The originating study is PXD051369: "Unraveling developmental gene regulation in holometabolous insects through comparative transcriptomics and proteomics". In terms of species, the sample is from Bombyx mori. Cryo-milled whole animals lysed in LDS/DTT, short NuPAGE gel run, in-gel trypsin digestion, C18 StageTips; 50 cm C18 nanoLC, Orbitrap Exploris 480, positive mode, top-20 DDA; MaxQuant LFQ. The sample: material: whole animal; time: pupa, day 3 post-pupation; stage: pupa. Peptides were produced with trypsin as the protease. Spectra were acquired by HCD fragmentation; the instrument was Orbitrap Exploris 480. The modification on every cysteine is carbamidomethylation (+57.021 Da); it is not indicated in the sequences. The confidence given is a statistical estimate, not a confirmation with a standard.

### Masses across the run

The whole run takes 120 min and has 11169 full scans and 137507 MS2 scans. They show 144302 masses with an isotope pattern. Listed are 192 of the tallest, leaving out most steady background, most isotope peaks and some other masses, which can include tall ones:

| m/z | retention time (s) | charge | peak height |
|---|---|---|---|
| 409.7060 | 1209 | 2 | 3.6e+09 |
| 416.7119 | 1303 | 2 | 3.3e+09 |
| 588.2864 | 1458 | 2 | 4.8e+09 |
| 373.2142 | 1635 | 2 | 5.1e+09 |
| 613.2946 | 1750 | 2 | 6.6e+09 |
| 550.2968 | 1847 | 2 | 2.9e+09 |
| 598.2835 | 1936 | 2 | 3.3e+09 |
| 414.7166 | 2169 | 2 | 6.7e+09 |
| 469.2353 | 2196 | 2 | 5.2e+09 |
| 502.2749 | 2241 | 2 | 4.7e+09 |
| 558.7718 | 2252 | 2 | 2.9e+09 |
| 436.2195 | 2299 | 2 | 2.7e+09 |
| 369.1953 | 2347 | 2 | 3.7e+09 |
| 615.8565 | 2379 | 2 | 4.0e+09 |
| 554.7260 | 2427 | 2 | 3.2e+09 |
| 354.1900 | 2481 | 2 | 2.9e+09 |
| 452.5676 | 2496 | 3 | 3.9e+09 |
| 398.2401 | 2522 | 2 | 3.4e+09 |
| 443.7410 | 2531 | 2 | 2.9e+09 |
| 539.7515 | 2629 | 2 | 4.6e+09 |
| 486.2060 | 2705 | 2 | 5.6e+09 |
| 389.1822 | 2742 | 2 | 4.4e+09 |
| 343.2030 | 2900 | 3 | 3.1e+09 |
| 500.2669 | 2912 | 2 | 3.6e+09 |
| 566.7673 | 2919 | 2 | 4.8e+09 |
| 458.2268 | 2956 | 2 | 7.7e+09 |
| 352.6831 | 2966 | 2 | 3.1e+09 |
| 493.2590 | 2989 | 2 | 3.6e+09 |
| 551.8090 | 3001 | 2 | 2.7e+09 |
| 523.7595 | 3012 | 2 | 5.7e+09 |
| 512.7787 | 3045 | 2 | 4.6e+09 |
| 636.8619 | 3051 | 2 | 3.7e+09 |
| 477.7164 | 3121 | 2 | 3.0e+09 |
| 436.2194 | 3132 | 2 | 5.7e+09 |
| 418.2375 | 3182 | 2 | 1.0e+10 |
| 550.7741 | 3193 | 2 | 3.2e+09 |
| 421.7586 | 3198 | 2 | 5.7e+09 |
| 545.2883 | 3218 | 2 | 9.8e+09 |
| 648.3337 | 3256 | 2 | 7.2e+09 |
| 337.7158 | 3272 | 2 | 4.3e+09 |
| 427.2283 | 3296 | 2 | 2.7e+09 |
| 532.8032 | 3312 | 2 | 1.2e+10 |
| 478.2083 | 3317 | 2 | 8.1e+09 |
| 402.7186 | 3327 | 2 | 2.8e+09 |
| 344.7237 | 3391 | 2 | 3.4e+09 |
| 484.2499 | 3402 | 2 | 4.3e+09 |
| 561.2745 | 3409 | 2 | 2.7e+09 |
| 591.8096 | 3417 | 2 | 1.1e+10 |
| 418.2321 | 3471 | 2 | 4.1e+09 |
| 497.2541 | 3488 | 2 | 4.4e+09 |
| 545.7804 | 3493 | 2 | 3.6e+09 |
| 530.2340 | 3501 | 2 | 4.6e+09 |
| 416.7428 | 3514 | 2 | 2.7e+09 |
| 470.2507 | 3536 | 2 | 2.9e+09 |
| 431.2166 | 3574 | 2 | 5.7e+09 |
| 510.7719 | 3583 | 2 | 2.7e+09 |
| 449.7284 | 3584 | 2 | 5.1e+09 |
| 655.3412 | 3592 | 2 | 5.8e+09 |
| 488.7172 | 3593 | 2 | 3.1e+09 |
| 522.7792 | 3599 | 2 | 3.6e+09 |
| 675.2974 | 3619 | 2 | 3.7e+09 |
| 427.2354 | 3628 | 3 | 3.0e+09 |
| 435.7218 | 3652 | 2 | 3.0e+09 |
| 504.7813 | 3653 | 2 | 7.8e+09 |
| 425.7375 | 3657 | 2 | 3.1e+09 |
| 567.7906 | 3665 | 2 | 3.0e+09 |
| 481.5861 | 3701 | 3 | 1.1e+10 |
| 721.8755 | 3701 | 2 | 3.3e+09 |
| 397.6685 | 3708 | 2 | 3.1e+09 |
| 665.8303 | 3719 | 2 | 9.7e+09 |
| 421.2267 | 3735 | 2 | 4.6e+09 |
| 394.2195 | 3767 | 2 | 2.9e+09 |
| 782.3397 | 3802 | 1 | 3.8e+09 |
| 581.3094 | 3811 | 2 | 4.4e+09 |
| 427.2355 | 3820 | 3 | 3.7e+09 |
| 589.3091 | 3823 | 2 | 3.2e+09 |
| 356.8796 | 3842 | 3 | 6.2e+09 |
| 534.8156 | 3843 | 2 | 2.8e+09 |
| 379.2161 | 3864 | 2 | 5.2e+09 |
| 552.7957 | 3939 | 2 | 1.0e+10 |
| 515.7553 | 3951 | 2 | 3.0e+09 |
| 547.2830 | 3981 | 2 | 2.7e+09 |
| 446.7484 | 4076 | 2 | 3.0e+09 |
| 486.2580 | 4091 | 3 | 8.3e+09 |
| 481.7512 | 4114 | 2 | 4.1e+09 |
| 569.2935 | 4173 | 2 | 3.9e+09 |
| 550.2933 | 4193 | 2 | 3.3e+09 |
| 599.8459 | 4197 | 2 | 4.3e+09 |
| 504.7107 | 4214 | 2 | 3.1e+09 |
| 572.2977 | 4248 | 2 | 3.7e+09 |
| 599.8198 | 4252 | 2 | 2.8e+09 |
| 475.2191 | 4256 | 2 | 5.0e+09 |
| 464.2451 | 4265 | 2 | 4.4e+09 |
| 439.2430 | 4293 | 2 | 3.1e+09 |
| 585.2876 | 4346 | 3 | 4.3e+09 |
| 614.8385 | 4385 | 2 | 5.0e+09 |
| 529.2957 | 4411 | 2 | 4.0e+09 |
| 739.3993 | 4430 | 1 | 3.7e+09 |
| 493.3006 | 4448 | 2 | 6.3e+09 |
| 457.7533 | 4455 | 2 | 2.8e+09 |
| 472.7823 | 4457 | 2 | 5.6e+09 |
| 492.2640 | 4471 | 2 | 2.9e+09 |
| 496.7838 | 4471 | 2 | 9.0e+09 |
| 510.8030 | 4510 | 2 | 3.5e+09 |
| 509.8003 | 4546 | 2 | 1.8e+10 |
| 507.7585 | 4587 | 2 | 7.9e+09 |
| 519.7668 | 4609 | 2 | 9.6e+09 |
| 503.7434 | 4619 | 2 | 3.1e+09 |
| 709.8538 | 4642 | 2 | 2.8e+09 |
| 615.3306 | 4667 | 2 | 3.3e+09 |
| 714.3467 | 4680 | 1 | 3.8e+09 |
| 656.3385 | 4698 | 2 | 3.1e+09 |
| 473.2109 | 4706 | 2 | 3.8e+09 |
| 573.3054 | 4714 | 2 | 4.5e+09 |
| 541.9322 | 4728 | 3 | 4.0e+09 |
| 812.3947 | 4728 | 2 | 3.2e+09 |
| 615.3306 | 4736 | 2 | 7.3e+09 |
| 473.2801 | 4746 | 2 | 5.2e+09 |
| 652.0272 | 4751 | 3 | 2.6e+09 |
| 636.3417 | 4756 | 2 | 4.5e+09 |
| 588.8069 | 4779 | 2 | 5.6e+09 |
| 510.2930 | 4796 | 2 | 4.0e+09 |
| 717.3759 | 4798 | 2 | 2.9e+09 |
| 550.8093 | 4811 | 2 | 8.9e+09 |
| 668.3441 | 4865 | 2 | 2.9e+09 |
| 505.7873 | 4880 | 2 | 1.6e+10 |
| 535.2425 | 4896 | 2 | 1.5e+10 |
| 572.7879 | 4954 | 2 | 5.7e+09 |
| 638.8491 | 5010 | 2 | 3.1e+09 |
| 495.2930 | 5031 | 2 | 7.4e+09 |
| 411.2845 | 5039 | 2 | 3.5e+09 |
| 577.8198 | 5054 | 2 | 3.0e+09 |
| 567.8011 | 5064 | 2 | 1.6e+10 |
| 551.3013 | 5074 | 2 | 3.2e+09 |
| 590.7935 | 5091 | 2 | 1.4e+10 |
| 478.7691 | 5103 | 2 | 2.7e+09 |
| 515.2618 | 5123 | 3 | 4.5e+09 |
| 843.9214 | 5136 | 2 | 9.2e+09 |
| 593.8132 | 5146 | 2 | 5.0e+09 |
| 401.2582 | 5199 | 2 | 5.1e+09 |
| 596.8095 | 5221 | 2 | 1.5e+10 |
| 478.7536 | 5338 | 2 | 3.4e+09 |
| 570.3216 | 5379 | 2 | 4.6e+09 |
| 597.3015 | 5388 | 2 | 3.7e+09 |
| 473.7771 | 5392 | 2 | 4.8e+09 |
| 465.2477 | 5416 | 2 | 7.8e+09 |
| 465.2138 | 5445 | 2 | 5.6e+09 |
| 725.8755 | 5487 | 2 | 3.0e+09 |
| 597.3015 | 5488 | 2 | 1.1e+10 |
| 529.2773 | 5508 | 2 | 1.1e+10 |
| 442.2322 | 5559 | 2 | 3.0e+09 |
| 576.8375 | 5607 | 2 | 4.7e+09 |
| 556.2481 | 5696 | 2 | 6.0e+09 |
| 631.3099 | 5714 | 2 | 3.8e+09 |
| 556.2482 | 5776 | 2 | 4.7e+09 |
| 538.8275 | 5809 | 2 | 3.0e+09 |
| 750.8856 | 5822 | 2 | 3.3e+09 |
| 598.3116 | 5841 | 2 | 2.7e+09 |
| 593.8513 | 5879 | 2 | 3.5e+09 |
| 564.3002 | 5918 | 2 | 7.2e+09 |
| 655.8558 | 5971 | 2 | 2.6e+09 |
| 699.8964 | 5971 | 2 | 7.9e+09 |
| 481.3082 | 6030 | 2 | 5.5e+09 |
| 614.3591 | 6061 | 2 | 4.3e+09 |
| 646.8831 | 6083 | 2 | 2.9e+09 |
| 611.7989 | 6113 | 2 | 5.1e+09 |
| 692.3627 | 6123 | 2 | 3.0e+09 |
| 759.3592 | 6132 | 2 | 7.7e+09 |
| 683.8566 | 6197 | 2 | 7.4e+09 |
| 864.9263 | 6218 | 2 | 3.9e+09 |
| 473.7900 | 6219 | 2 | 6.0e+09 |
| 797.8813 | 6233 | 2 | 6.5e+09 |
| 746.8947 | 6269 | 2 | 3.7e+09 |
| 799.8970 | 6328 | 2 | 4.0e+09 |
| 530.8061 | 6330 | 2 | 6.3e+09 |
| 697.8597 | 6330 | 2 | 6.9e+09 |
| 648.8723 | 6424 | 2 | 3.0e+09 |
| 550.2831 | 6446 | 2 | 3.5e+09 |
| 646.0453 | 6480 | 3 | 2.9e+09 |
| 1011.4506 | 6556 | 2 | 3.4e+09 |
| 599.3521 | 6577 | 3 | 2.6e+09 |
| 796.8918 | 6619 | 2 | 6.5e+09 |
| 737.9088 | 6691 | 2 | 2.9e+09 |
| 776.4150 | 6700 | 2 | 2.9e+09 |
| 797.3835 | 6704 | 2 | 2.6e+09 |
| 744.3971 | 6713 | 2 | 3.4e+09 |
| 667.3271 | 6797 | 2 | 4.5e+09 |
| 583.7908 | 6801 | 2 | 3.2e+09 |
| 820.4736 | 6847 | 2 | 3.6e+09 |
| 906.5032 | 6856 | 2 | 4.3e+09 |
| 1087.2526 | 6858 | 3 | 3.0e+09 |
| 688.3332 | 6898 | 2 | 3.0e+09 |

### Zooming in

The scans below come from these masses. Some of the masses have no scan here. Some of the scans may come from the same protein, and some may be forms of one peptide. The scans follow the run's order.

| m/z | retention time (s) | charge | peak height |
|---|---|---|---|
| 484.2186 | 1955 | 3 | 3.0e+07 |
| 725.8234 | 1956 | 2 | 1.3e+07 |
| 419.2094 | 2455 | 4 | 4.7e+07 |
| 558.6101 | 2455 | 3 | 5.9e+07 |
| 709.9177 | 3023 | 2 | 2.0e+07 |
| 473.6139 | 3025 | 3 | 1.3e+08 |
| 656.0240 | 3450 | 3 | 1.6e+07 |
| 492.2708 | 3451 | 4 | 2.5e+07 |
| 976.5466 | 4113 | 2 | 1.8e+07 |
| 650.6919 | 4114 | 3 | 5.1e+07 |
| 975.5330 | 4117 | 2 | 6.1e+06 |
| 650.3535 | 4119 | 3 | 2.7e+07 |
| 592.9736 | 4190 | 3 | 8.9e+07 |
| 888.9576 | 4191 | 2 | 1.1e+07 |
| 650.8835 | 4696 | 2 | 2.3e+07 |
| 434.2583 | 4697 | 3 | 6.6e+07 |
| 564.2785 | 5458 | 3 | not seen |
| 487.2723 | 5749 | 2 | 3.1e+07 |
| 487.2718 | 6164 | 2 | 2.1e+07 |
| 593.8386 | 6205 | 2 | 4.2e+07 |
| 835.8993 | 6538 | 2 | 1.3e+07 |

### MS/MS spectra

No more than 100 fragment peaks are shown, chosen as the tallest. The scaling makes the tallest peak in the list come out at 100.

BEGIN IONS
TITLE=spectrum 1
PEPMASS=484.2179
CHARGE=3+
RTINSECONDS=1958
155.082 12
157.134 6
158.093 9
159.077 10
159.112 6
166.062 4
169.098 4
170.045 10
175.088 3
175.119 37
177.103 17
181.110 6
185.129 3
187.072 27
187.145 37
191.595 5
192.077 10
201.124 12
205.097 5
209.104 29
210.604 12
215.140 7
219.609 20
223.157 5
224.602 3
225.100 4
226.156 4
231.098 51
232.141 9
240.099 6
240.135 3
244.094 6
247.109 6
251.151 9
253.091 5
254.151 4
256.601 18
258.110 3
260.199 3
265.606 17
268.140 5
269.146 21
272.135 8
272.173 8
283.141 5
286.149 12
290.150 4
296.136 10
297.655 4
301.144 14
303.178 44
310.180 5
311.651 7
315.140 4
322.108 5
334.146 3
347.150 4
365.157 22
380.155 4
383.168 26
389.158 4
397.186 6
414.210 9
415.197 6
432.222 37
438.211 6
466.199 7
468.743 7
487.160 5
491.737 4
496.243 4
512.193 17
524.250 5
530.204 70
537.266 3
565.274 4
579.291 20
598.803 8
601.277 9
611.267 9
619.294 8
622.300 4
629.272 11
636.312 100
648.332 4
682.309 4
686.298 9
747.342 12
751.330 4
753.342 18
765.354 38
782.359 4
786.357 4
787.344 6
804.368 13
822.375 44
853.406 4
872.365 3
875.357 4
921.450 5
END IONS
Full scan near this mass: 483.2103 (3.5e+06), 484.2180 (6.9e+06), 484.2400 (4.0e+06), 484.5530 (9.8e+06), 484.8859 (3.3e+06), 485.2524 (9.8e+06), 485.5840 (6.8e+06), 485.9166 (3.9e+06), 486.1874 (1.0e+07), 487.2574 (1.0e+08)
Peak identities: [(158.093, "y1-NH3"), (159.077, "GE-CO internal"), (175.119, "y1"), (177.103, "GF-CO internal"), (181.110, "a2"), (187.072, "GE internal"), (205.097, "GF internal"), (209.104, "b2"), (225.100, "HS internal"), (240.099, "EQ-H2O internal"), (244.094, "GEG internal"), (256.601, "b5-H2O++"), (258.110, "EQ internal"), (265.606, "b5++"), (268.140, "a3"), (286.149, "y2-NH3"), (290.150, "y4++"), (296.136, "b3"), (303.178, "y2"), (315.140, "b6++"), (322.108, "SSM(ox) internal"), (334.146, "SM(ox)V internal"), (365.157, "b4-H2O"), (383.168, "b4"), (414.210, "y3-H2O"), (415.197, "y3-NH3"), (432.222, "y3"), (512.193, "b5-H2O"), (530.204, "b5"), (565.274, "b6-CH4SO"), (579.291, "y4"), (601.277, "a6"), (611.267, "b6-H2O"), (622.300, "b7-CH4SO"), (629.272, "b6"), (636.312, "y5"), (686.298, "b7"), (747.342, "y6-H2O"), (765.354, "y6"), (804.368, "y7-H2O"), (822.375, "y7"), (872.365, "b9"), (921.450, "y8")]
Possible identities:
* AHSSM(ox)VGEGFEQR - high

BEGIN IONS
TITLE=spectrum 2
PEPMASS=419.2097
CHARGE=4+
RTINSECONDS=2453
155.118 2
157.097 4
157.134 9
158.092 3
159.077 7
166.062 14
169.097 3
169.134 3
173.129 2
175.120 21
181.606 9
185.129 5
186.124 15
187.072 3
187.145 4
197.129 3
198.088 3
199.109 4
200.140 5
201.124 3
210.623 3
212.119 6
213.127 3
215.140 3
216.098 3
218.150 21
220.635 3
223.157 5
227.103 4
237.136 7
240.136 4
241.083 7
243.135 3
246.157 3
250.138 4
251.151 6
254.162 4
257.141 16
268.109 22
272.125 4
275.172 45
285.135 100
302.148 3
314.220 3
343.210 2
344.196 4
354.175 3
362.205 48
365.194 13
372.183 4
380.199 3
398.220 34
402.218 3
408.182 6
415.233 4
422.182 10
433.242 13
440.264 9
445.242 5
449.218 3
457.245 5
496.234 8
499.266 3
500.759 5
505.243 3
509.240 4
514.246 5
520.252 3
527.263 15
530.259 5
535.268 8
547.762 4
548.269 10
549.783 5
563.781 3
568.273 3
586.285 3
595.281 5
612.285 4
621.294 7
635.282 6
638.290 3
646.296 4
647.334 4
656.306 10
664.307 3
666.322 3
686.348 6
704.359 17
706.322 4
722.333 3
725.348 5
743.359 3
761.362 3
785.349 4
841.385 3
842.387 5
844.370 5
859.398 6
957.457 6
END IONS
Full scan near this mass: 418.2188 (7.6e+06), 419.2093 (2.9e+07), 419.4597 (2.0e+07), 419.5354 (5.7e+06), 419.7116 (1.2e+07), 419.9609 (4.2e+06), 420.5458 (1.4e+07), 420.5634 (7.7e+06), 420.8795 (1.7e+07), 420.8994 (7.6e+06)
Peak identities: [(157.097, "GV internal"), (159.077, "AS internal"), (181.606, "y4++"), (186.124, "GK internal"), (187.072, "EG internal"), (198.088, "ASG-H2O internal"), (200.140, "y2-H2O"), (201.124, "y2-NH3"), (215.140, "IE-CO internal"), (216.098, "ASG internal"), (218.150, "y2"), (223.157, "HI-CO internal"), (243.135, "IE internal"), (251.151, "HI internal"), (257.141, "a2"), (272.125, "GVD internal"), (275.172, "y3"), (285.135, "b2"), (344.196, "y4-H2O"), (362.205, "y4"), (398.220, "b3"), (415.233, "y5-H2O"), (433.242, "y5"), (445.242, "y10++"), (499.266, "a4"), (500.759, "y11-H2O++"), (505.243, "b9-H2O++"), (509.240, "HIEE internal"), (514.246, "b9++"), (527.263, "b4"), (530.259, "y6-H2O"), (548.269, "y6"), (563.781, "b10++"), (612.285, "b11-H2O++"), (621.294, "b11++"), (638.290, "b5-H2O"), (647.334, "y7"), (656.306, "b5"), (686.348, "y8-H2O"), (704.359, "y8"), (785.349, "b6")]
Possible identities:
* FHIEEEGKGVDASGAK - high
Probable second peptide in the scan: VHQMPELCSR (3+), giving y1 175.120, b2 237.136, b3 365.194, y3 422.182, b4 496.234, y4 535.268, y5 664.307, b6 722.333, y6 761.362

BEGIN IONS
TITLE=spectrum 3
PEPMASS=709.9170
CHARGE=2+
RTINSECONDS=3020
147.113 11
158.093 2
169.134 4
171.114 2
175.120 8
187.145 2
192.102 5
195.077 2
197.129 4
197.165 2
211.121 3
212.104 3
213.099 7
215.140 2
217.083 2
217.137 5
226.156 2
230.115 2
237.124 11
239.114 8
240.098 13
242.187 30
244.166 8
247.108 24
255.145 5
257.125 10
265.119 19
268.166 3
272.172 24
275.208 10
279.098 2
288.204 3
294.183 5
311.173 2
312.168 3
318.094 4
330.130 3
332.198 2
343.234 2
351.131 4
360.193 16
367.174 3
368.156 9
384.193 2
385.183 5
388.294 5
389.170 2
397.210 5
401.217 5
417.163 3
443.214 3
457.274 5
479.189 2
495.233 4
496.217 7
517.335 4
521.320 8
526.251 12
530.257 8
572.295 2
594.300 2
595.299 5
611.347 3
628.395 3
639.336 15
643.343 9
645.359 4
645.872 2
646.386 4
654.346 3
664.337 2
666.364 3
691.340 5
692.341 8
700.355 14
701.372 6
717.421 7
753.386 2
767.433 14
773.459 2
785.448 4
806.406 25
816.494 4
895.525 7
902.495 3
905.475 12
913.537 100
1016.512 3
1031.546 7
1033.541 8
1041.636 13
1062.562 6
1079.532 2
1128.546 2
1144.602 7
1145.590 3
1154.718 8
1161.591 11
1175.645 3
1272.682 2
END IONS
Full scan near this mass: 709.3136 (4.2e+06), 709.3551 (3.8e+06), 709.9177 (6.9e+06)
Peak identities: [(147.113, "y1"), (237.124, "a2"), (247.108, "b2-H2O"), (265.119, "b2"), (268.166, "PVA internal"), (275.208, "y2"), (330.130, "AEE internal"), (343.234, "TLK internal"), (360.193, "b3-H2O"), (388.294, "y3"), (397.210, "PVAE internal"), (443.214, "AEEL internal"), (457.274, "y8++"), (517.335, "y4"), (521.320, "y9++"), (526.251, "PVAEE internal"), (628.395, "y11++"), (639.336, "PVAEEL internal"), (646.386, "y5"), (717.421, "y6"), (773.459, "b7"), (816.494, "y7"), (895.525, "y8-H2O"), (902.495, "b8"), (913.537, "y8"), (1031.546, "b9"), (1041.636, "y9"), (1154.718, "y10")]
Possible identities:
* YTLKPVAEELKK - high

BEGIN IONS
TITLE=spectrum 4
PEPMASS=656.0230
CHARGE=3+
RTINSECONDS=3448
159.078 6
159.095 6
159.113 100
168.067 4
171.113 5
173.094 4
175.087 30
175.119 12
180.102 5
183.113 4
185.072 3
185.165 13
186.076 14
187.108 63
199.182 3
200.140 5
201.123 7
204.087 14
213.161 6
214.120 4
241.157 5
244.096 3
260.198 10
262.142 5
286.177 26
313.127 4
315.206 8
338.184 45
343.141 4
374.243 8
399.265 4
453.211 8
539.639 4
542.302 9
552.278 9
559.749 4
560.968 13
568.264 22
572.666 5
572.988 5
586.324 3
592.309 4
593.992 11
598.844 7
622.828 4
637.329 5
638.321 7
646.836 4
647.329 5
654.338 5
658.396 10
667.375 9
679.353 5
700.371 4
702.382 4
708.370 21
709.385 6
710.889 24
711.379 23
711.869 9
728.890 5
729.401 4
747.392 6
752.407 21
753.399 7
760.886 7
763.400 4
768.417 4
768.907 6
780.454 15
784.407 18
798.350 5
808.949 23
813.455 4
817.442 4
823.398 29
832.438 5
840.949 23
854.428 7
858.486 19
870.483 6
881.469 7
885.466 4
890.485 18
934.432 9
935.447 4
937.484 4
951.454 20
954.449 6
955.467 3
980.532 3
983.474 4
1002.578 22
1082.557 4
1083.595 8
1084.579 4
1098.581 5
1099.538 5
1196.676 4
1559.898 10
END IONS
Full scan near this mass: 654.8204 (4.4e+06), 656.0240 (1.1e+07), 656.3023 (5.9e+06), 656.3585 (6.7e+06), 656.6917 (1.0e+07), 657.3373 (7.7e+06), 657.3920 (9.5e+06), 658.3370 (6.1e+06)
Peak identities: [(159.113, "a2"), (187.108, "b2"), (260.198, "y2"), (286.177, "b3"), (338.184, "SHL internal"), (374.243, "y3"), (399.265, "b4"), (542.302, "y10++"), (560.968, "y15+++"), (593.992, "y16+++"), (598.844, "y11++"), (658.396, "y6"), (667.375, "y12++"), (702.382, "y13-NH3++"), (710.889, "y13++"), (752.407, "y14-CH4SO++"), (784.407, "y14++"), (808.949, "y15-CH4SO++"), (832.438, "y15-NH3++"), (840.949, "y15++"), (858.486, "y16-CH4SO++"), (890.485, "y16++"), (1083.595, "y10"), (1196.676, "y11")]
Possible identities:
* SVVLM(ox)SHLGRPDGQVNLK - high

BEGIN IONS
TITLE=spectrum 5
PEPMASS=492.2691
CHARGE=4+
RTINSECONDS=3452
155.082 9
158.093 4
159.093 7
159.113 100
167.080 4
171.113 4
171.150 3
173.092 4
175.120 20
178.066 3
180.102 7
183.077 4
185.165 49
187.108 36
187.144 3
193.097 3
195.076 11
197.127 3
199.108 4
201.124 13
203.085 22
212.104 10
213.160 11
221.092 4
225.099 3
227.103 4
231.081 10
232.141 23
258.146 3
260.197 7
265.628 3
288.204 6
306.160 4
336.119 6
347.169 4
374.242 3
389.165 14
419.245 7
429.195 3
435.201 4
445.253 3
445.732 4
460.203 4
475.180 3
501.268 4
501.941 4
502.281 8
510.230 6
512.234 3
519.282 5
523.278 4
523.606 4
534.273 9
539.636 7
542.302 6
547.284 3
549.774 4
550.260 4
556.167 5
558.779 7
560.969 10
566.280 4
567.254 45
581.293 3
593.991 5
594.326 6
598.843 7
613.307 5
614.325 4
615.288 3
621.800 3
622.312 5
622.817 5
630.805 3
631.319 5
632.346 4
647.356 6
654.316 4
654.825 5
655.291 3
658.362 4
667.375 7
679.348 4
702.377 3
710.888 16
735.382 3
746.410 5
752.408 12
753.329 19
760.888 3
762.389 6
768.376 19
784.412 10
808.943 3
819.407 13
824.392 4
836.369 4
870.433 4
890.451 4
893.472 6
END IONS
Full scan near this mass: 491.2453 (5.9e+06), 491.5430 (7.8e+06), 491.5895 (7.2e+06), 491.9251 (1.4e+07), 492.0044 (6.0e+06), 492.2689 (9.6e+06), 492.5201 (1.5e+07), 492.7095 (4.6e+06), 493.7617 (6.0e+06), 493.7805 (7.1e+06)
The same neutral mass as scan 4, in a different charge state and at about the same time. The peaks in common include that scan's y3, y10++, y11++, y12++, y13++, y14++, y15+++ and y16+++.
Peak identities: [(159.113, "a2"), (187.108, "b2"), (260.197, "y2"), (374.242, "y3"), (445.253, "y12+++"), (523.278, "y14+++"), (542.302, "y10++"), (560.969, "y15+++"), (593.991, "y16+++"), (594.326, "y16+++ isotope"), (598.843, "y11++"), (658.362, "y12-H2O++"), (667.375, "y12++"), (702.377, "y13-NH3++"), (710.888, "y13++"), (752.408, "y14-CH4SO++"), (784.412, "y14++")]
Possible identities:
* SVVLM(ox)SHLGRPDGQVNLK - high
Probable second peptide in the scan: YGDIVEMR (2+), giving y1 175.120, b2 221.092, y2 306.160, b3 336.119, y3 435.201, y4 534.273, y5 647.356, y6 762.389, y7 819.407

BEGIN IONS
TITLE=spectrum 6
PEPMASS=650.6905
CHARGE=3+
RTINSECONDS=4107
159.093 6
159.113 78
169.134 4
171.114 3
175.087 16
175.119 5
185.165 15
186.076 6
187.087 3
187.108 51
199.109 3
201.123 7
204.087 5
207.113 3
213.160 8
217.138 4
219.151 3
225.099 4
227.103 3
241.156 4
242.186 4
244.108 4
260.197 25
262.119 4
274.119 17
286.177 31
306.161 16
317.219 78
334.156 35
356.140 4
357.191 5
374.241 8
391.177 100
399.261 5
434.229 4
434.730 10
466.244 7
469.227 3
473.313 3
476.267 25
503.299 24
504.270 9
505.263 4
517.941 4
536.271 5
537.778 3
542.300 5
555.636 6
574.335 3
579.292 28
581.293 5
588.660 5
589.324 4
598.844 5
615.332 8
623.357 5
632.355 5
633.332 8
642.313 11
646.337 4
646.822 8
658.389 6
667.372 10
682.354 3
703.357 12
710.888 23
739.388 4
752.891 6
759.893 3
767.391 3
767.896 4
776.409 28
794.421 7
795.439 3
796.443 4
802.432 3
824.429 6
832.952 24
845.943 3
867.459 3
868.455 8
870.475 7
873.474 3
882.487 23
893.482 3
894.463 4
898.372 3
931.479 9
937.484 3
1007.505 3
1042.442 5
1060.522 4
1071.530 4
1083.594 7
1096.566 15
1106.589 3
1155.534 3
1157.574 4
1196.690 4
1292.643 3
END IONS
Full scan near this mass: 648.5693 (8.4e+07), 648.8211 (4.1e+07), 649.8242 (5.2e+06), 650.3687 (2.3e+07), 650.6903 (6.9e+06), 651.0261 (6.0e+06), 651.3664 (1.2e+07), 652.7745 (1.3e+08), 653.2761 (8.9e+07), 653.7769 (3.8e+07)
Relative to scan 4, the neutral mass is about 16.00 Da lighter. Shared peaks include that scan's y2, y3, y6, y10, y10++, y11++, y12++ and y13++. Shifted by that mass, divided by the ion's charge: scan 4's y14++ to 776.409, y15++ to 832.952, y15+++ to 555.636, y16++ to 882.487, y16+++ to 588.660.
Peak identities: [(159.113, "a2"), (187.108, "b2"), (242.186, "y2-H2O"), (260.197, "y2"), (286.177, "b3"), (356.140, "MSH internal"), (374.241, "y3"), (399.261, "b4"), (469.227, "LMSH internal"), (473.313, "y4"), (542.300, "y10++"), (555.636, "y15+++"), (588.660, "y16+++"), (598.844, "y11++"), (658.389, "y6"), (667.372, "y12++"), (710.888, "y13++"), (739.388, "b14++"), (767.896, "y14-NH3++"), (776.409, "y14++"), (832.952, "y15++"), (845.943, "b16++"), (870.475, "y8"), (873.474, "y16-H2O++"), (882.487, "y16++"), (893.482, "b17-H2O++"), (1083.594, "y10")]
Possible identities:
* SVVLMSHLGRPDGQVNLK - high

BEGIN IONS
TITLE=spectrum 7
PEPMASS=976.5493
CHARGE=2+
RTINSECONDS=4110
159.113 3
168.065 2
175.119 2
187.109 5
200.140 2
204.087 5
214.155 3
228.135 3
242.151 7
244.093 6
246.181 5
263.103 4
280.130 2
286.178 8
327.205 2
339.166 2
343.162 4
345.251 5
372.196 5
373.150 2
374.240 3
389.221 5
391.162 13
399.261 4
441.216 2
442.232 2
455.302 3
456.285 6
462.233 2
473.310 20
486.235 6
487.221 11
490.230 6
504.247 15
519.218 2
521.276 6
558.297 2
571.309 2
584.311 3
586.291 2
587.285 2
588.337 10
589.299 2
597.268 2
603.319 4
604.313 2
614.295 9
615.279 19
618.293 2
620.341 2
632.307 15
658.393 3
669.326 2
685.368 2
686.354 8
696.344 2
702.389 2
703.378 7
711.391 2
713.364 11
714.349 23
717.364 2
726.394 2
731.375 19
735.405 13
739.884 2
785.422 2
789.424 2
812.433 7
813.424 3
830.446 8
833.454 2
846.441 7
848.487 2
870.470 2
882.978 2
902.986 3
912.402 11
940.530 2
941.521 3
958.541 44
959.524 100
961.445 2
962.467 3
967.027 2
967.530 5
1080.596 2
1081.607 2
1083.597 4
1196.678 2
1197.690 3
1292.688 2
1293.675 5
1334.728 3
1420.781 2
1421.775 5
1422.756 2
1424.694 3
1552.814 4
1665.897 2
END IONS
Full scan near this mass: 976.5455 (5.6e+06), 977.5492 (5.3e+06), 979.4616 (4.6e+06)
Peak identities: [(159.113, "a2"), (187.109, "b2"), (286.178, "b3"), (374.240, "y3"), (399.261, "b4"), (455.302, "y4-H2O"), (456.285, "y4-NH3"), (473.310, "y4"), (702.389, "y13-H2O++"), (711.391, "y13++"), (731.375, "b14-NH3++"), (739.884, "b14++"), (789.424, "b15++"), (833.454, "y15++"), (846.441, "b16++"), (882.978, "y16++"), (902.986, "b17++"), (967.027, "precursor-H2O++"), (967.530, "precursor-NH3++"), (1080.596, "b10"), (1081.607, "b10 isotope"), (1197.690, "y11"), (1292.688, "b12"), (1334.728, "y12"), (1421.775, "y13"), (1552.814, "y14"), (1665.897, "y15")]
Possible identities:
* SVVLMSHLGRPDGQ(deam)VNLK via the M+1 peak - low
* SVVLMSHLGRPDGQVNLK via the M+2 peak - very low

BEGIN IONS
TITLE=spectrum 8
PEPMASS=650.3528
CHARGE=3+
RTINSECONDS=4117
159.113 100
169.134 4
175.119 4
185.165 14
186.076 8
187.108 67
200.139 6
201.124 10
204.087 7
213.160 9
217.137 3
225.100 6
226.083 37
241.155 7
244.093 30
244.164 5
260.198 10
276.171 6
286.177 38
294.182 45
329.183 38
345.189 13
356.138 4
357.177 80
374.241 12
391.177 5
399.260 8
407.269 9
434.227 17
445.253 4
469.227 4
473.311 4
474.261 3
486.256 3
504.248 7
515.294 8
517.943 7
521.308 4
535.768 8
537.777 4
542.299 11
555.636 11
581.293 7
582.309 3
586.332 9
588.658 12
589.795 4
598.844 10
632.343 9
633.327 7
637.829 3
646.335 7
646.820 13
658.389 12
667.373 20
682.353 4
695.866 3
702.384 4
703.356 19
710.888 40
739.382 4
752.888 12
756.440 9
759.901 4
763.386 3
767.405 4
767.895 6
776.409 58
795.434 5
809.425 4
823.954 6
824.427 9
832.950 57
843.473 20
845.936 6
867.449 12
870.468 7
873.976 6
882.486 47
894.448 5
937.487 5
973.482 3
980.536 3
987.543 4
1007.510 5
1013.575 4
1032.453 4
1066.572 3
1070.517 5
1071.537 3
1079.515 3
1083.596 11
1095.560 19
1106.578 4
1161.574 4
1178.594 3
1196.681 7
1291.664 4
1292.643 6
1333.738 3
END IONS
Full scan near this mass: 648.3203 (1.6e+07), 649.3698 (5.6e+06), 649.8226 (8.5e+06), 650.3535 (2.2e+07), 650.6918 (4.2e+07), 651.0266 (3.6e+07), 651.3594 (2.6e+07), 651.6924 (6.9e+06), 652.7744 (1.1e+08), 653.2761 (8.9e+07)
Peak identities: none made
Possible identities: no confident match

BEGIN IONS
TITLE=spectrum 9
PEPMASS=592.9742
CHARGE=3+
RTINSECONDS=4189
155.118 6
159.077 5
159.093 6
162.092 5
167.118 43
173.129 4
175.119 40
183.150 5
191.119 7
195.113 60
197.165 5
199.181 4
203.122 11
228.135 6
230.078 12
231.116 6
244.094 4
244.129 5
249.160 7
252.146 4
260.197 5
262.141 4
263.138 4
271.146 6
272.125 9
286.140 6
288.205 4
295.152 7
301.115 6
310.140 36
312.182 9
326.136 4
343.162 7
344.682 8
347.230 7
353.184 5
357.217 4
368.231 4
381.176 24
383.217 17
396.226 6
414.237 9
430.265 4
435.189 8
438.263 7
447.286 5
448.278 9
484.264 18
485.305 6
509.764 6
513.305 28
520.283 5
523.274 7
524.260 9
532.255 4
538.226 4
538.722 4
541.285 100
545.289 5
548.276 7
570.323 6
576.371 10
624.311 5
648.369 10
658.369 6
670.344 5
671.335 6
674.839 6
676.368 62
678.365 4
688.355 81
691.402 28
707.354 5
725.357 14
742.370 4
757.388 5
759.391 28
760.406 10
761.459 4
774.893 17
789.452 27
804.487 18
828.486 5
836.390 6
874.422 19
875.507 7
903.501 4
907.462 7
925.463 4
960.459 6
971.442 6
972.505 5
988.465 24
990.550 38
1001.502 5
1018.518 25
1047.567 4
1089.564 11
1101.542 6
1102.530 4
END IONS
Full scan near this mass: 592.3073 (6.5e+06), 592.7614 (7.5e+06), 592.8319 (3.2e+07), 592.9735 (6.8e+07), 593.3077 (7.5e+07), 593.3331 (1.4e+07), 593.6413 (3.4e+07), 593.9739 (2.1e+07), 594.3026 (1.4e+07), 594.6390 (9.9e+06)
Peak identities: [(159.077, "GT internal"), (175.119, "y1"), (228.135, "IN internal"), (230.078, "ND internal"), (262.141, "y5-H2O++"), (263.138, "VY internal"), (271.146, "y5++"), (272.125, "GDV internal"), (286.140, "LGD internal"), (295.152, "y2-NH3"), (301.115, "NDA internal"), (312.182, "y2"), (343.162, "IND internal"), (344.682, "y6++"), (383.217, "y3"), (396.226, "b4-H2O"), (414.237, "b4"), (435.189, "GDVY internal"), (484.264, "y4"), (509.764, "b9++"), (513.305, "b5"), (523.274, "y5-H2O"), (524.260, "y5-NH3"), (541.285, "y5"), (545.289, "b10++"), (648.369, "a6"), (670.344, "y6-H2O"), (671.335, "y6-NH3"), (676.368, "b6"), (688.355, "y6"), (742.370, "y7-NH3"), (759.391, "y7"), (761.459, "a7"), (789.452, "b7"), (874.422, "y8"), (903.501, "b8"), (971.442, "y9-NH3"), (988.465, "y9"), (1001.502, "b9-NH3"), (1018.518, "b9"), (1089.564, "b10"), (1101.542, "y10")]
Possible identities:
* KLGDVYINDAFGTAHR - high

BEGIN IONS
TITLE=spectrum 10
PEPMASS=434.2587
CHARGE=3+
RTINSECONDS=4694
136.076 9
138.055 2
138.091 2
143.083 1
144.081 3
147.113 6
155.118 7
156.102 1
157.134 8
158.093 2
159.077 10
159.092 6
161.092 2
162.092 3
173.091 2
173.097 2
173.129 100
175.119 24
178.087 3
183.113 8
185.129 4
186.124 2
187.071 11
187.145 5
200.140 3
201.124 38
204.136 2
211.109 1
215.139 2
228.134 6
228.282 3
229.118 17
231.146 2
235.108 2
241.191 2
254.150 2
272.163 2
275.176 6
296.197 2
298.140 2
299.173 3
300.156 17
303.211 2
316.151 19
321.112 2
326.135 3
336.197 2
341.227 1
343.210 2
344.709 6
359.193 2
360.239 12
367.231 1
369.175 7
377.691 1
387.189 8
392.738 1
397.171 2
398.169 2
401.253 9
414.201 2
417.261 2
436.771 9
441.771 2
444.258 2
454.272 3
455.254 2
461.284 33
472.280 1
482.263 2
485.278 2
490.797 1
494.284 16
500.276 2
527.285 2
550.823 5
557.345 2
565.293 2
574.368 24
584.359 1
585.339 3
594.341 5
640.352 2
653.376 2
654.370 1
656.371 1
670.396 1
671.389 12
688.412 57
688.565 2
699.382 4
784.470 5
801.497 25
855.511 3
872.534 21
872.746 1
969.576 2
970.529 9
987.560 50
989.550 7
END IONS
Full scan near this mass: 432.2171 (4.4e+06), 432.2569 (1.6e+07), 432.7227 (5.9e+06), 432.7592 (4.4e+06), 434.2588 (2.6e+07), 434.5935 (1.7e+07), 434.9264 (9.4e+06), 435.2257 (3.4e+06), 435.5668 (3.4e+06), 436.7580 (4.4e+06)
Peak identities: [(157.134, "AL-CO internal"), (158.093, "y1-NH3"), (159.077, "TG internal"), (173.129, "a2"), (175.119, "y1"), (183.113, "b2-H2O"), (185.129, "AL internal"), (186.124, "GK internal"), (187.071, "DA internal"), (187.145, "LT-CO internal"), (200.140, "LN-CO internal"), (201.124, "b2"), (215.139, "LT internal"), (228.134, "LN internal"), (229.118, "ID internal"), (231.146, "y4++"), (254.150, "LTG-H2O internal"), (272.163, "LTG internal"), (296.197, "b3-H2O"), (298.140, "SID-H2O internal"), (299.173, "ALN internal"), (300.156, "IDA internal"), (316.151, "SID internal"), (336.197, "y6-NH3++"), (343.210, "y3-NH3"), (344.709, "y6++"), (360.239, "y3"), (387.189, "SIDA internal"), (392.738, "y7-NH3++"), (401.253, "y7++"), (414.201, "DALN internal"), (436.771, "y8++"), (444.258, "y4-NH3"), (461.284, "y4"), (472.280, "a5"), (482.263, "b5-H2O"), (485.278, "y9-H2O++"), (494.284, "y9++"), (500.276, "b5"), (550.823, "y10++"), (557.345, "y5-NH3"), (574.368, "y5"), (585.339, "y11-H2O++"), (594.341, "y11++"), (670.396, "y6-H2O"), (671.389, "y6-NH3"), (688.412, "y6"), (784.470, "y7-NH3"), (801.497, "y7"), (855.511, "y8-NH3"), (872.534, "y8"), (970.529, "y9-NH3"), (987.560, "y9")]
Possible identities:
* LSIDALNLTGKR - high

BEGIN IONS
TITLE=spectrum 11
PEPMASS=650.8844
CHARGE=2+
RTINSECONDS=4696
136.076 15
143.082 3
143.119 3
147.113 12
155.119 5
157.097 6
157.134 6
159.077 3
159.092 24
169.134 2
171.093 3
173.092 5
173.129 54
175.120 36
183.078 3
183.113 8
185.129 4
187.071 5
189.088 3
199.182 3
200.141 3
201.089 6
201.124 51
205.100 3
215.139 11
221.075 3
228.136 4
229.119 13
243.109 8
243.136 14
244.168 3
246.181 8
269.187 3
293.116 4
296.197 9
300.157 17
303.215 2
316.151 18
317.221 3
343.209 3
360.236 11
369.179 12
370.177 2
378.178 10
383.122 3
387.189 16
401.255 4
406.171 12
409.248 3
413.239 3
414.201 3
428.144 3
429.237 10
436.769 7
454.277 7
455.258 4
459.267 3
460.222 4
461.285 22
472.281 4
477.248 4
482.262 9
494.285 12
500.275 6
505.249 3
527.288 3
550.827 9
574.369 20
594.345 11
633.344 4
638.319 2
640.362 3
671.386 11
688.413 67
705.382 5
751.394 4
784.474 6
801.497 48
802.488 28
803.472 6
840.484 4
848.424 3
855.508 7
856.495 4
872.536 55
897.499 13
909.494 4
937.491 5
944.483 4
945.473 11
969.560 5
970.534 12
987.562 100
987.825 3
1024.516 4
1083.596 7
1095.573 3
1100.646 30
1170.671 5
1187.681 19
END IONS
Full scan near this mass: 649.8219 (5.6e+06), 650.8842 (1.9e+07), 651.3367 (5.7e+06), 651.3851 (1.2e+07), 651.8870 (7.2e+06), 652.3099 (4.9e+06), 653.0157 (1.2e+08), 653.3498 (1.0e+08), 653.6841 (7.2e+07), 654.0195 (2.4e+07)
Same neutral mass as scan 10, in a different charge state and at about the same time. Shared peaks include scan 10's y7, y7++, y8, y8++, y9, y9++, y10++ and y11++.
Peak identities: [(157.134, "AL-CO internal"), (159.077, "TG internal"), (173.129, "a2"), (175.120, "y1"), (183.113, "b2-H2O"), (185.129, "AL internal"), (187.071, "DA internal"), (200.141, "LN-CO internal"), (201.124, "b2"), (215.139, "LT internal"), (228.136, "LN internal"), (229.119, "ID internal"), (296.197, "b3-H2O"), (300.157, "IDA internal"), (303.215, "y2"), (316.151, "SID internal"), (343.209, "y3-NH3"), (360.236, "y3"), (387.189, "SIDA internal"), (401.255, "y7++"), (413.239, "IDAL internal"), (414.201, "DALN internal"), (429.237, "b4"), (436.769, "y8++"), (461.285, "y4"), (472.281, "a5"), (482.262, "b5-H2O"), (494.285, "y9++"), (500.275, "b5"), (550.827, "y10++"), (574.369, "y5"), (594.345, "y11++"), (671.386, "y6-NH3"), (688.413, "y6"), (784.474, "y7-NH3"), (801.497, "y7"), (840.484, "b8"), (855.508, "y8-NH3"), (872.536, "y8"), (969.560, "y9-H2O"), (970.534, "y9-NH3"), (987.562, "y9"), (1100.646, "y10"), (1187.681, "y11")]
Possible identities:
* LSIDALNLTGKR - high

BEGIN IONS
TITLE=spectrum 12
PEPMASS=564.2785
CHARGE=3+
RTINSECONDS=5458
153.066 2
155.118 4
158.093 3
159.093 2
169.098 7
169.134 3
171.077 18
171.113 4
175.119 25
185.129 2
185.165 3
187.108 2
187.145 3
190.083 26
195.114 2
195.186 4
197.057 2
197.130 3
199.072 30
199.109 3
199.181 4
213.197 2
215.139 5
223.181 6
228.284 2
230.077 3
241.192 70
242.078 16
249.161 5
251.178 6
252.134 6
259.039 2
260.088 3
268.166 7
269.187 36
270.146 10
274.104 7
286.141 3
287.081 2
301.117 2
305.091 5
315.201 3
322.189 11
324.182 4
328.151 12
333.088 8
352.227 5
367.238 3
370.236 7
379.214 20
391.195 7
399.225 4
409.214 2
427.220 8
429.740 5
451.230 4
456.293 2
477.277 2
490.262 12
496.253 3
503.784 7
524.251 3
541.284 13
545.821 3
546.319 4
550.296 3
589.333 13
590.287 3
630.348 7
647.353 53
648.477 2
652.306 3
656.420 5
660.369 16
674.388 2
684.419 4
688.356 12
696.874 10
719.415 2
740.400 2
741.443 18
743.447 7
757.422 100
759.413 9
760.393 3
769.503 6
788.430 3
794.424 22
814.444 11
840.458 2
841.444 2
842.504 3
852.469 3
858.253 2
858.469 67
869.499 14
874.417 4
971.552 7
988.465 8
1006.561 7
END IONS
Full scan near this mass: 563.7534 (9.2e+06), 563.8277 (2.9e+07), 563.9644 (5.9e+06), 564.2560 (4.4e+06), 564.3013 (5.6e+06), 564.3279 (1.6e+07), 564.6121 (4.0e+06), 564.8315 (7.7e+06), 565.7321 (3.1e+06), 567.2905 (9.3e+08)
Peak identities: [(158.093, "y1-NH3"), (175.119, "y1"), (185.129, "a2"), (195.114, "b2-H2O"), (328.151, "b3"), (399.225, "a4"), (409.214, "b4-H2O"), (427.220, "b4"), (541.284, "y5"), (590.287, "b5"), (688.356, "y6"), (874.417, "y8"), (988.465, "y9")]
Possible identities:
* (ac)-LGDVYINDAFGTAHR - very low

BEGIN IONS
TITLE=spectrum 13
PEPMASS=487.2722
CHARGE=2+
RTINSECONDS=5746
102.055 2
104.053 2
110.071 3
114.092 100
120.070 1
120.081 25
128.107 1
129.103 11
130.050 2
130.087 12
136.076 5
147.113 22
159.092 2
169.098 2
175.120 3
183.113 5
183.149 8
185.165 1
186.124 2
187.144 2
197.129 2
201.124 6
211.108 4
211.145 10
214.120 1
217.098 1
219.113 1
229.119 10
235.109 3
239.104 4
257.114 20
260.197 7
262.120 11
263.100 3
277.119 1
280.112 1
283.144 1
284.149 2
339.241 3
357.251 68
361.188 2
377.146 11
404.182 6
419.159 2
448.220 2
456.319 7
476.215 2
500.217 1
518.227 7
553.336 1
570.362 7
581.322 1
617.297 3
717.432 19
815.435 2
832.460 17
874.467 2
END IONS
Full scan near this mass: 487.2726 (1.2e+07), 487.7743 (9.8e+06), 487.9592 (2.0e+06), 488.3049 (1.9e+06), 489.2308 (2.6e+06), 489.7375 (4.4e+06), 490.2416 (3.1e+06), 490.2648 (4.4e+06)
Peak identities: [(114.092, "a1"), (120.081, "F immonium"), (129.103, "y1-H2O"), (130.087, "y1-NH3"), (147.113, "y1"), (183.149, "PL-CO internal"), (186.124, "NV-CO internal"), (197.129, "VP internal"), (211.145, "PL internal"), (214.120, "NV internal"), (229.119, "a2"), (239.104, "b2-H2O"), (257.114, "b2"), (260.197, "y2"), (262.120, "FN internal"), (339.241, "y3-H2O"), (357.251, "y3"), (361.188, "FNV internal"), (377.146, "DFN internal"), (404.182, "b3"), (456.319, "y4"), (476.215, "DFNV internal"), (500.217, "b4-H2O"), (518.227, "b4"), (553.336, "y5-NH3"), (570.362, "y5"), (617.297, "b5"), (717.432, "y6"), (815.435, "y7-NH3"), (832.460, "y7")]
Possible identities:
* (ac)-VDFNVPLK - fairly high

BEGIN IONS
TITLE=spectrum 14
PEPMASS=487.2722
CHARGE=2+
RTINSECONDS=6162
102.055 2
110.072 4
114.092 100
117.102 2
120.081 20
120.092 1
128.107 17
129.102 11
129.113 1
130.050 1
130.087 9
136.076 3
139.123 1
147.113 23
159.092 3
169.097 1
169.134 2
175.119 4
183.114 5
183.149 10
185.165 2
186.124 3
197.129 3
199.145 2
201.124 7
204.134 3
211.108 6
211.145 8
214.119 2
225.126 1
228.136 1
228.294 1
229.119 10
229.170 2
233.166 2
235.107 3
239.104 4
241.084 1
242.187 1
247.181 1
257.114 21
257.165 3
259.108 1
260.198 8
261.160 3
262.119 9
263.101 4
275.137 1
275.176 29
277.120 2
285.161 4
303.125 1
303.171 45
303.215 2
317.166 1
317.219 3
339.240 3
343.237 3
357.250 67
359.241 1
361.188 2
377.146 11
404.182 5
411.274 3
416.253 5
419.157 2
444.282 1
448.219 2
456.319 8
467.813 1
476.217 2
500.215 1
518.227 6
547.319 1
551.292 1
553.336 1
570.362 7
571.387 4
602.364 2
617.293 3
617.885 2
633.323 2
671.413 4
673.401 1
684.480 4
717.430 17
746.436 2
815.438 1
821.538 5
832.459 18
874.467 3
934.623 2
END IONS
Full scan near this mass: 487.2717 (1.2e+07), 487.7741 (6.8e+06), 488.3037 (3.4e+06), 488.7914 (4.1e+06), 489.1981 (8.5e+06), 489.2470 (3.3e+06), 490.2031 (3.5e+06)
The same precursor as scan 13, but 7 min later. The peaks in common include that scan's b5, y1, y2, y3, y4, y5, y6 and y7.
Peak identities: [(114.092, "a1"), (120.081, "F immonium"), (129.102, "y1-H2O"), (130.087, "y1-NH3"), (147.113, "y1"), (169.134, "VP-CO internal"), (183.149, "PL-CO internal"), (186.124, "NV-CO internal"), (197.129, "VP internal"), (211.145, "PL internal"), (214.119, "NV internal"), (229.119, "a2"), (235.107, "DF-CO internal"), (239.104, "b2-H2O"), (242.187, "y2-H2O"), (257.114, "b2"), (260.198, "y2"), (262.119, "FN internal"), (263.101, "DF internal"), (339.240, "y3-H2O"), (357.250, "y3"), (361.188, "FNV internal"), (377.146, "DFN internal"), (404.182, "b3"), (456.319, "y4"), (476.217, "DFNV internal"), (500.215, "b4-H2O"), (518.227, "b4"), (553.336, "y5-NH3"), (570.362, "y5"), (617.293, "b5"), (717.430, "y6"), (815.438, "y7-NH3"), (832.459, "y7")]
Possible identities:
* (ac)-VDFNVPLK - fairly high

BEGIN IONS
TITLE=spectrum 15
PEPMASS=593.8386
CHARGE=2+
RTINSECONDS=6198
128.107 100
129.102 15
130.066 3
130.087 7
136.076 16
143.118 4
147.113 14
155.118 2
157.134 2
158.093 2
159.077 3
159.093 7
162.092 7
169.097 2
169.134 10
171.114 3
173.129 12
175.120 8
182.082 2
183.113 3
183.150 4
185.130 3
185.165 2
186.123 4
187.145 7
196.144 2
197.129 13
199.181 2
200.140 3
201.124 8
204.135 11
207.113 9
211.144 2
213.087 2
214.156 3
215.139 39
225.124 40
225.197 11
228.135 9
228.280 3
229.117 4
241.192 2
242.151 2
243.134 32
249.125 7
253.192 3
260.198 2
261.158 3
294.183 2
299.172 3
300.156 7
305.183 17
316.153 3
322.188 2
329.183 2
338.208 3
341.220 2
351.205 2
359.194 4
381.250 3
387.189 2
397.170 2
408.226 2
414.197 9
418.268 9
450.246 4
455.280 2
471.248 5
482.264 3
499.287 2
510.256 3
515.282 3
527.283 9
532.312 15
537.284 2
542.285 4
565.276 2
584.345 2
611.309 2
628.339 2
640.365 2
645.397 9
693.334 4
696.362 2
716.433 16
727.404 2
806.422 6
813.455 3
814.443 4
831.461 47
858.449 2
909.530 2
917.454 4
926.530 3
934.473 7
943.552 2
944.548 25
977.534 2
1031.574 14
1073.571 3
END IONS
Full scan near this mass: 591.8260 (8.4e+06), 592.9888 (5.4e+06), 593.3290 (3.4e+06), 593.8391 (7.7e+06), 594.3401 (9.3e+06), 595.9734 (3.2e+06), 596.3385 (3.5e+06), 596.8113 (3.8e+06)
Peak identities: [(128.107, "a1"), (129.102, "y1-H2O"), (130.087, "y1-NH3"), (147.113, "y1"), (157.134, "AL-CO internal"), (159.077, "TG internal"), (173.129, "SI-CO internal"), (183.113, "SI-H2O internal"), (185.130, "AL internal"), (186.123, "y2-H2O"), (200.140, "LN-CO internal"), (201.124, "SI internal"), (204.135, "y2"), (215.139, "a2"), (225.124, "b2-H2O"), (228.135, "LN internal"), (229.117, "ID internal"), (243.134, "b2"), (299.172, "ALN internal"), (300.156, "IDA internal"), (305.183, "y3"), (316.153, "SID internal"), (329.183, "NLT internal"), (338.208, "b3-H2O"), (341.220, "LNL internal"), (387.189, "SIDA internal"), (414.197, "DALN internal"), (418.268, "y4"), (471.248, "b4"), (515.282, "y5-NH3"), (532.312, "y5"), (542.285, "b5"), (645.397, "y6"), (716.433, "y7"), (813.455, "y8-H2O"), (814.443, "y8-NH3"), (831.461, "y8"), (926.530, "y9-H2O"), (944.548, "y9"), (1031.574, "y10")]
Possible identities:
* (ac)-LSIDALNLTGK - fairly high

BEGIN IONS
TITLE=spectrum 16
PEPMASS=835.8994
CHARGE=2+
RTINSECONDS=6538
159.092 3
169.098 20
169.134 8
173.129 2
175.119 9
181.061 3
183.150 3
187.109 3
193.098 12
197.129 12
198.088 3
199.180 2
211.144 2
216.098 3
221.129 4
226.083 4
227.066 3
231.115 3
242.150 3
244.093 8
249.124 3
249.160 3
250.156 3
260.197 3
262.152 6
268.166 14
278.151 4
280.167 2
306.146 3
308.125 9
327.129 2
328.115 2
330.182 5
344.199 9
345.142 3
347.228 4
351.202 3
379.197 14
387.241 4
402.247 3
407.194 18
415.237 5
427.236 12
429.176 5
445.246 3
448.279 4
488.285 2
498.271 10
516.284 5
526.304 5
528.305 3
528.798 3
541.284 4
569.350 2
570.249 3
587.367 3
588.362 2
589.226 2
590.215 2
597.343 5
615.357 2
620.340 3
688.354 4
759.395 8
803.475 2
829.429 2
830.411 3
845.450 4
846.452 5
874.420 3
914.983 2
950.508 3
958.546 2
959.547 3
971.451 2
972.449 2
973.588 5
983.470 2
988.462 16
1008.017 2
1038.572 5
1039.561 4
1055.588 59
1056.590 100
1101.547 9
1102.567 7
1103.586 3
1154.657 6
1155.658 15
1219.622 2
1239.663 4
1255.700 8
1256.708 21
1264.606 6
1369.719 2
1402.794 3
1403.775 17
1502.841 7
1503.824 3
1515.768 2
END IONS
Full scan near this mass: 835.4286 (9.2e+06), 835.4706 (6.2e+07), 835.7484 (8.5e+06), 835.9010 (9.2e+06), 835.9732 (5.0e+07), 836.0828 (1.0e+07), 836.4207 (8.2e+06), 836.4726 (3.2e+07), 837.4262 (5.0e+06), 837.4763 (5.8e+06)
Peak identities: [(175.119, "y1"), (308.125, "b3"), (379.197, "a4"), (407.194, "b4"), (541.284, "y5"), (570.249, "b5"), (688.354, "y6"), (759.395, "y7"), (874.420, "y8"), (971.451, "y9-NH3"), (972.449, "y9-NH3 isotope"), (988.462, "y9"), (1101.547, "y10"), (1264.606, "y11")]
Possible identities:
* LGDVYINDAFGTAHR with a sodium ion in place of a proton (+21.982 Da) (unlocalised) - low

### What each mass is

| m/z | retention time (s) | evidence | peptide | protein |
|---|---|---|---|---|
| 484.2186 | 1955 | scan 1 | AHSSM(ox)VGEGFEQR | Phosphoglycerate kinase (A0A8R2AUN3) |
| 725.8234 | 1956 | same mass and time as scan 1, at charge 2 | AHSSM(ox)VGEGFEQR | Phosphoglycerate kinase (A0A8R2AUN3) |
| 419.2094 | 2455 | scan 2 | FHIEEEGKGVDASGAK | Phosphoglycerate kinase (A0A8R2AUN3) |
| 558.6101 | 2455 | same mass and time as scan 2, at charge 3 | FHIEEEGKGVDASGAK | Phosphoglycerate kinase (A0A8R2AUN3) |
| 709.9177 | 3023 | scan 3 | YTLKPVAEELKK | Phosphoglycerate kinase (A0A8R2AUN3) |
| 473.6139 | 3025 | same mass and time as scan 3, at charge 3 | YTLKPVAEELKK | Phosphoglycerate kinase (A0A8R2AUN3) |
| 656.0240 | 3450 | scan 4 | SVVLM(ox)SHLGRPDGQVNLK | Phosphoglycerate kinase (A0A8R2AUN3) |
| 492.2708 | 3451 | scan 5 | SVVLM(ox)SHLGRPDGQVNLK | Phosphoglycerate kinase (A0A8R2AUN3) |
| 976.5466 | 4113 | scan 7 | SVVLMSHLGRPDGQ(deam)VNLK via the M+1 peak (only a guess) | Phosphoglycerate kinase (A0A8R2AUN3), if the peptide is right |
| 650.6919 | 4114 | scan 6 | SVVLMSHLGRPDGQVNLK | Phosphoglycerate kinase (A0A8R2AUN3) |
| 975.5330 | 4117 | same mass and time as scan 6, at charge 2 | SVVLMSHLGRPDGQVNLK | Phosphoglycerate kinase (A0A8R2AUN3) |
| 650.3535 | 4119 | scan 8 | no label | - |
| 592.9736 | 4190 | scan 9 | KLGDVYINDAFGTAHR | Phosphoglycerate kinase (A0A8R2AUN3) |
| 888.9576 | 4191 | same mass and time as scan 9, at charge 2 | KLGDVYINDAFGTAHR | Phosphoglycerate kinase (A0A8R2AUN3) |
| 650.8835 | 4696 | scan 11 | LSIDALNLTGKR | Phosphoglycerate kinase (A0A8R2AUN3) |
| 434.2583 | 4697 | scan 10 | LSIDALNLTGKR | Phosphoglycerate kinase (A0A8R2AUN3) |
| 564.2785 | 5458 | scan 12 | (ac)-LGDVYINDAFGTAHR (only a guess) | Phosphoglycerate kinase (A0A8R2AUN3), if the peptide is right |
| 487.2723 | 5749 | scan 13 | (ac)-VDFNVPLK | Phosphoglycerate kinase (A0A8R2AUN3) |
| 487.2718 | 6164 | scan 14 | (ac)-VDFNVPLK | Phosphoglycerate kinase (A0A8R2AUN3) |
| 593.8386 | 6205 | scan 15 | (ac)-LSIDALNLTGK | Phosphoglycerate kinase (A0A8R2AUN3) |
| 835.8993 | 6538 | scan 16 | LGDVYINDAFGTAHR and a sodium ion in place of a proton (+21.982 Da), position not fixed by the fragments (only a guess) | Phosphoglycerate kinase (A0A8R2AUN3), if the peptide is right |

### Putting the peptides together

- Scans 1, 2, 3, 4, 5, 6, 9, 10, 11, 13, 14 and 15: 8 peptides of Phosphoglycerate kinase (A0A8R2AUN3). These scans cover residues 6-17, 22-29, 56-85, 122-137 and 154-182 of its 415 residues. Scans 7, 12 and 16 may belong here too.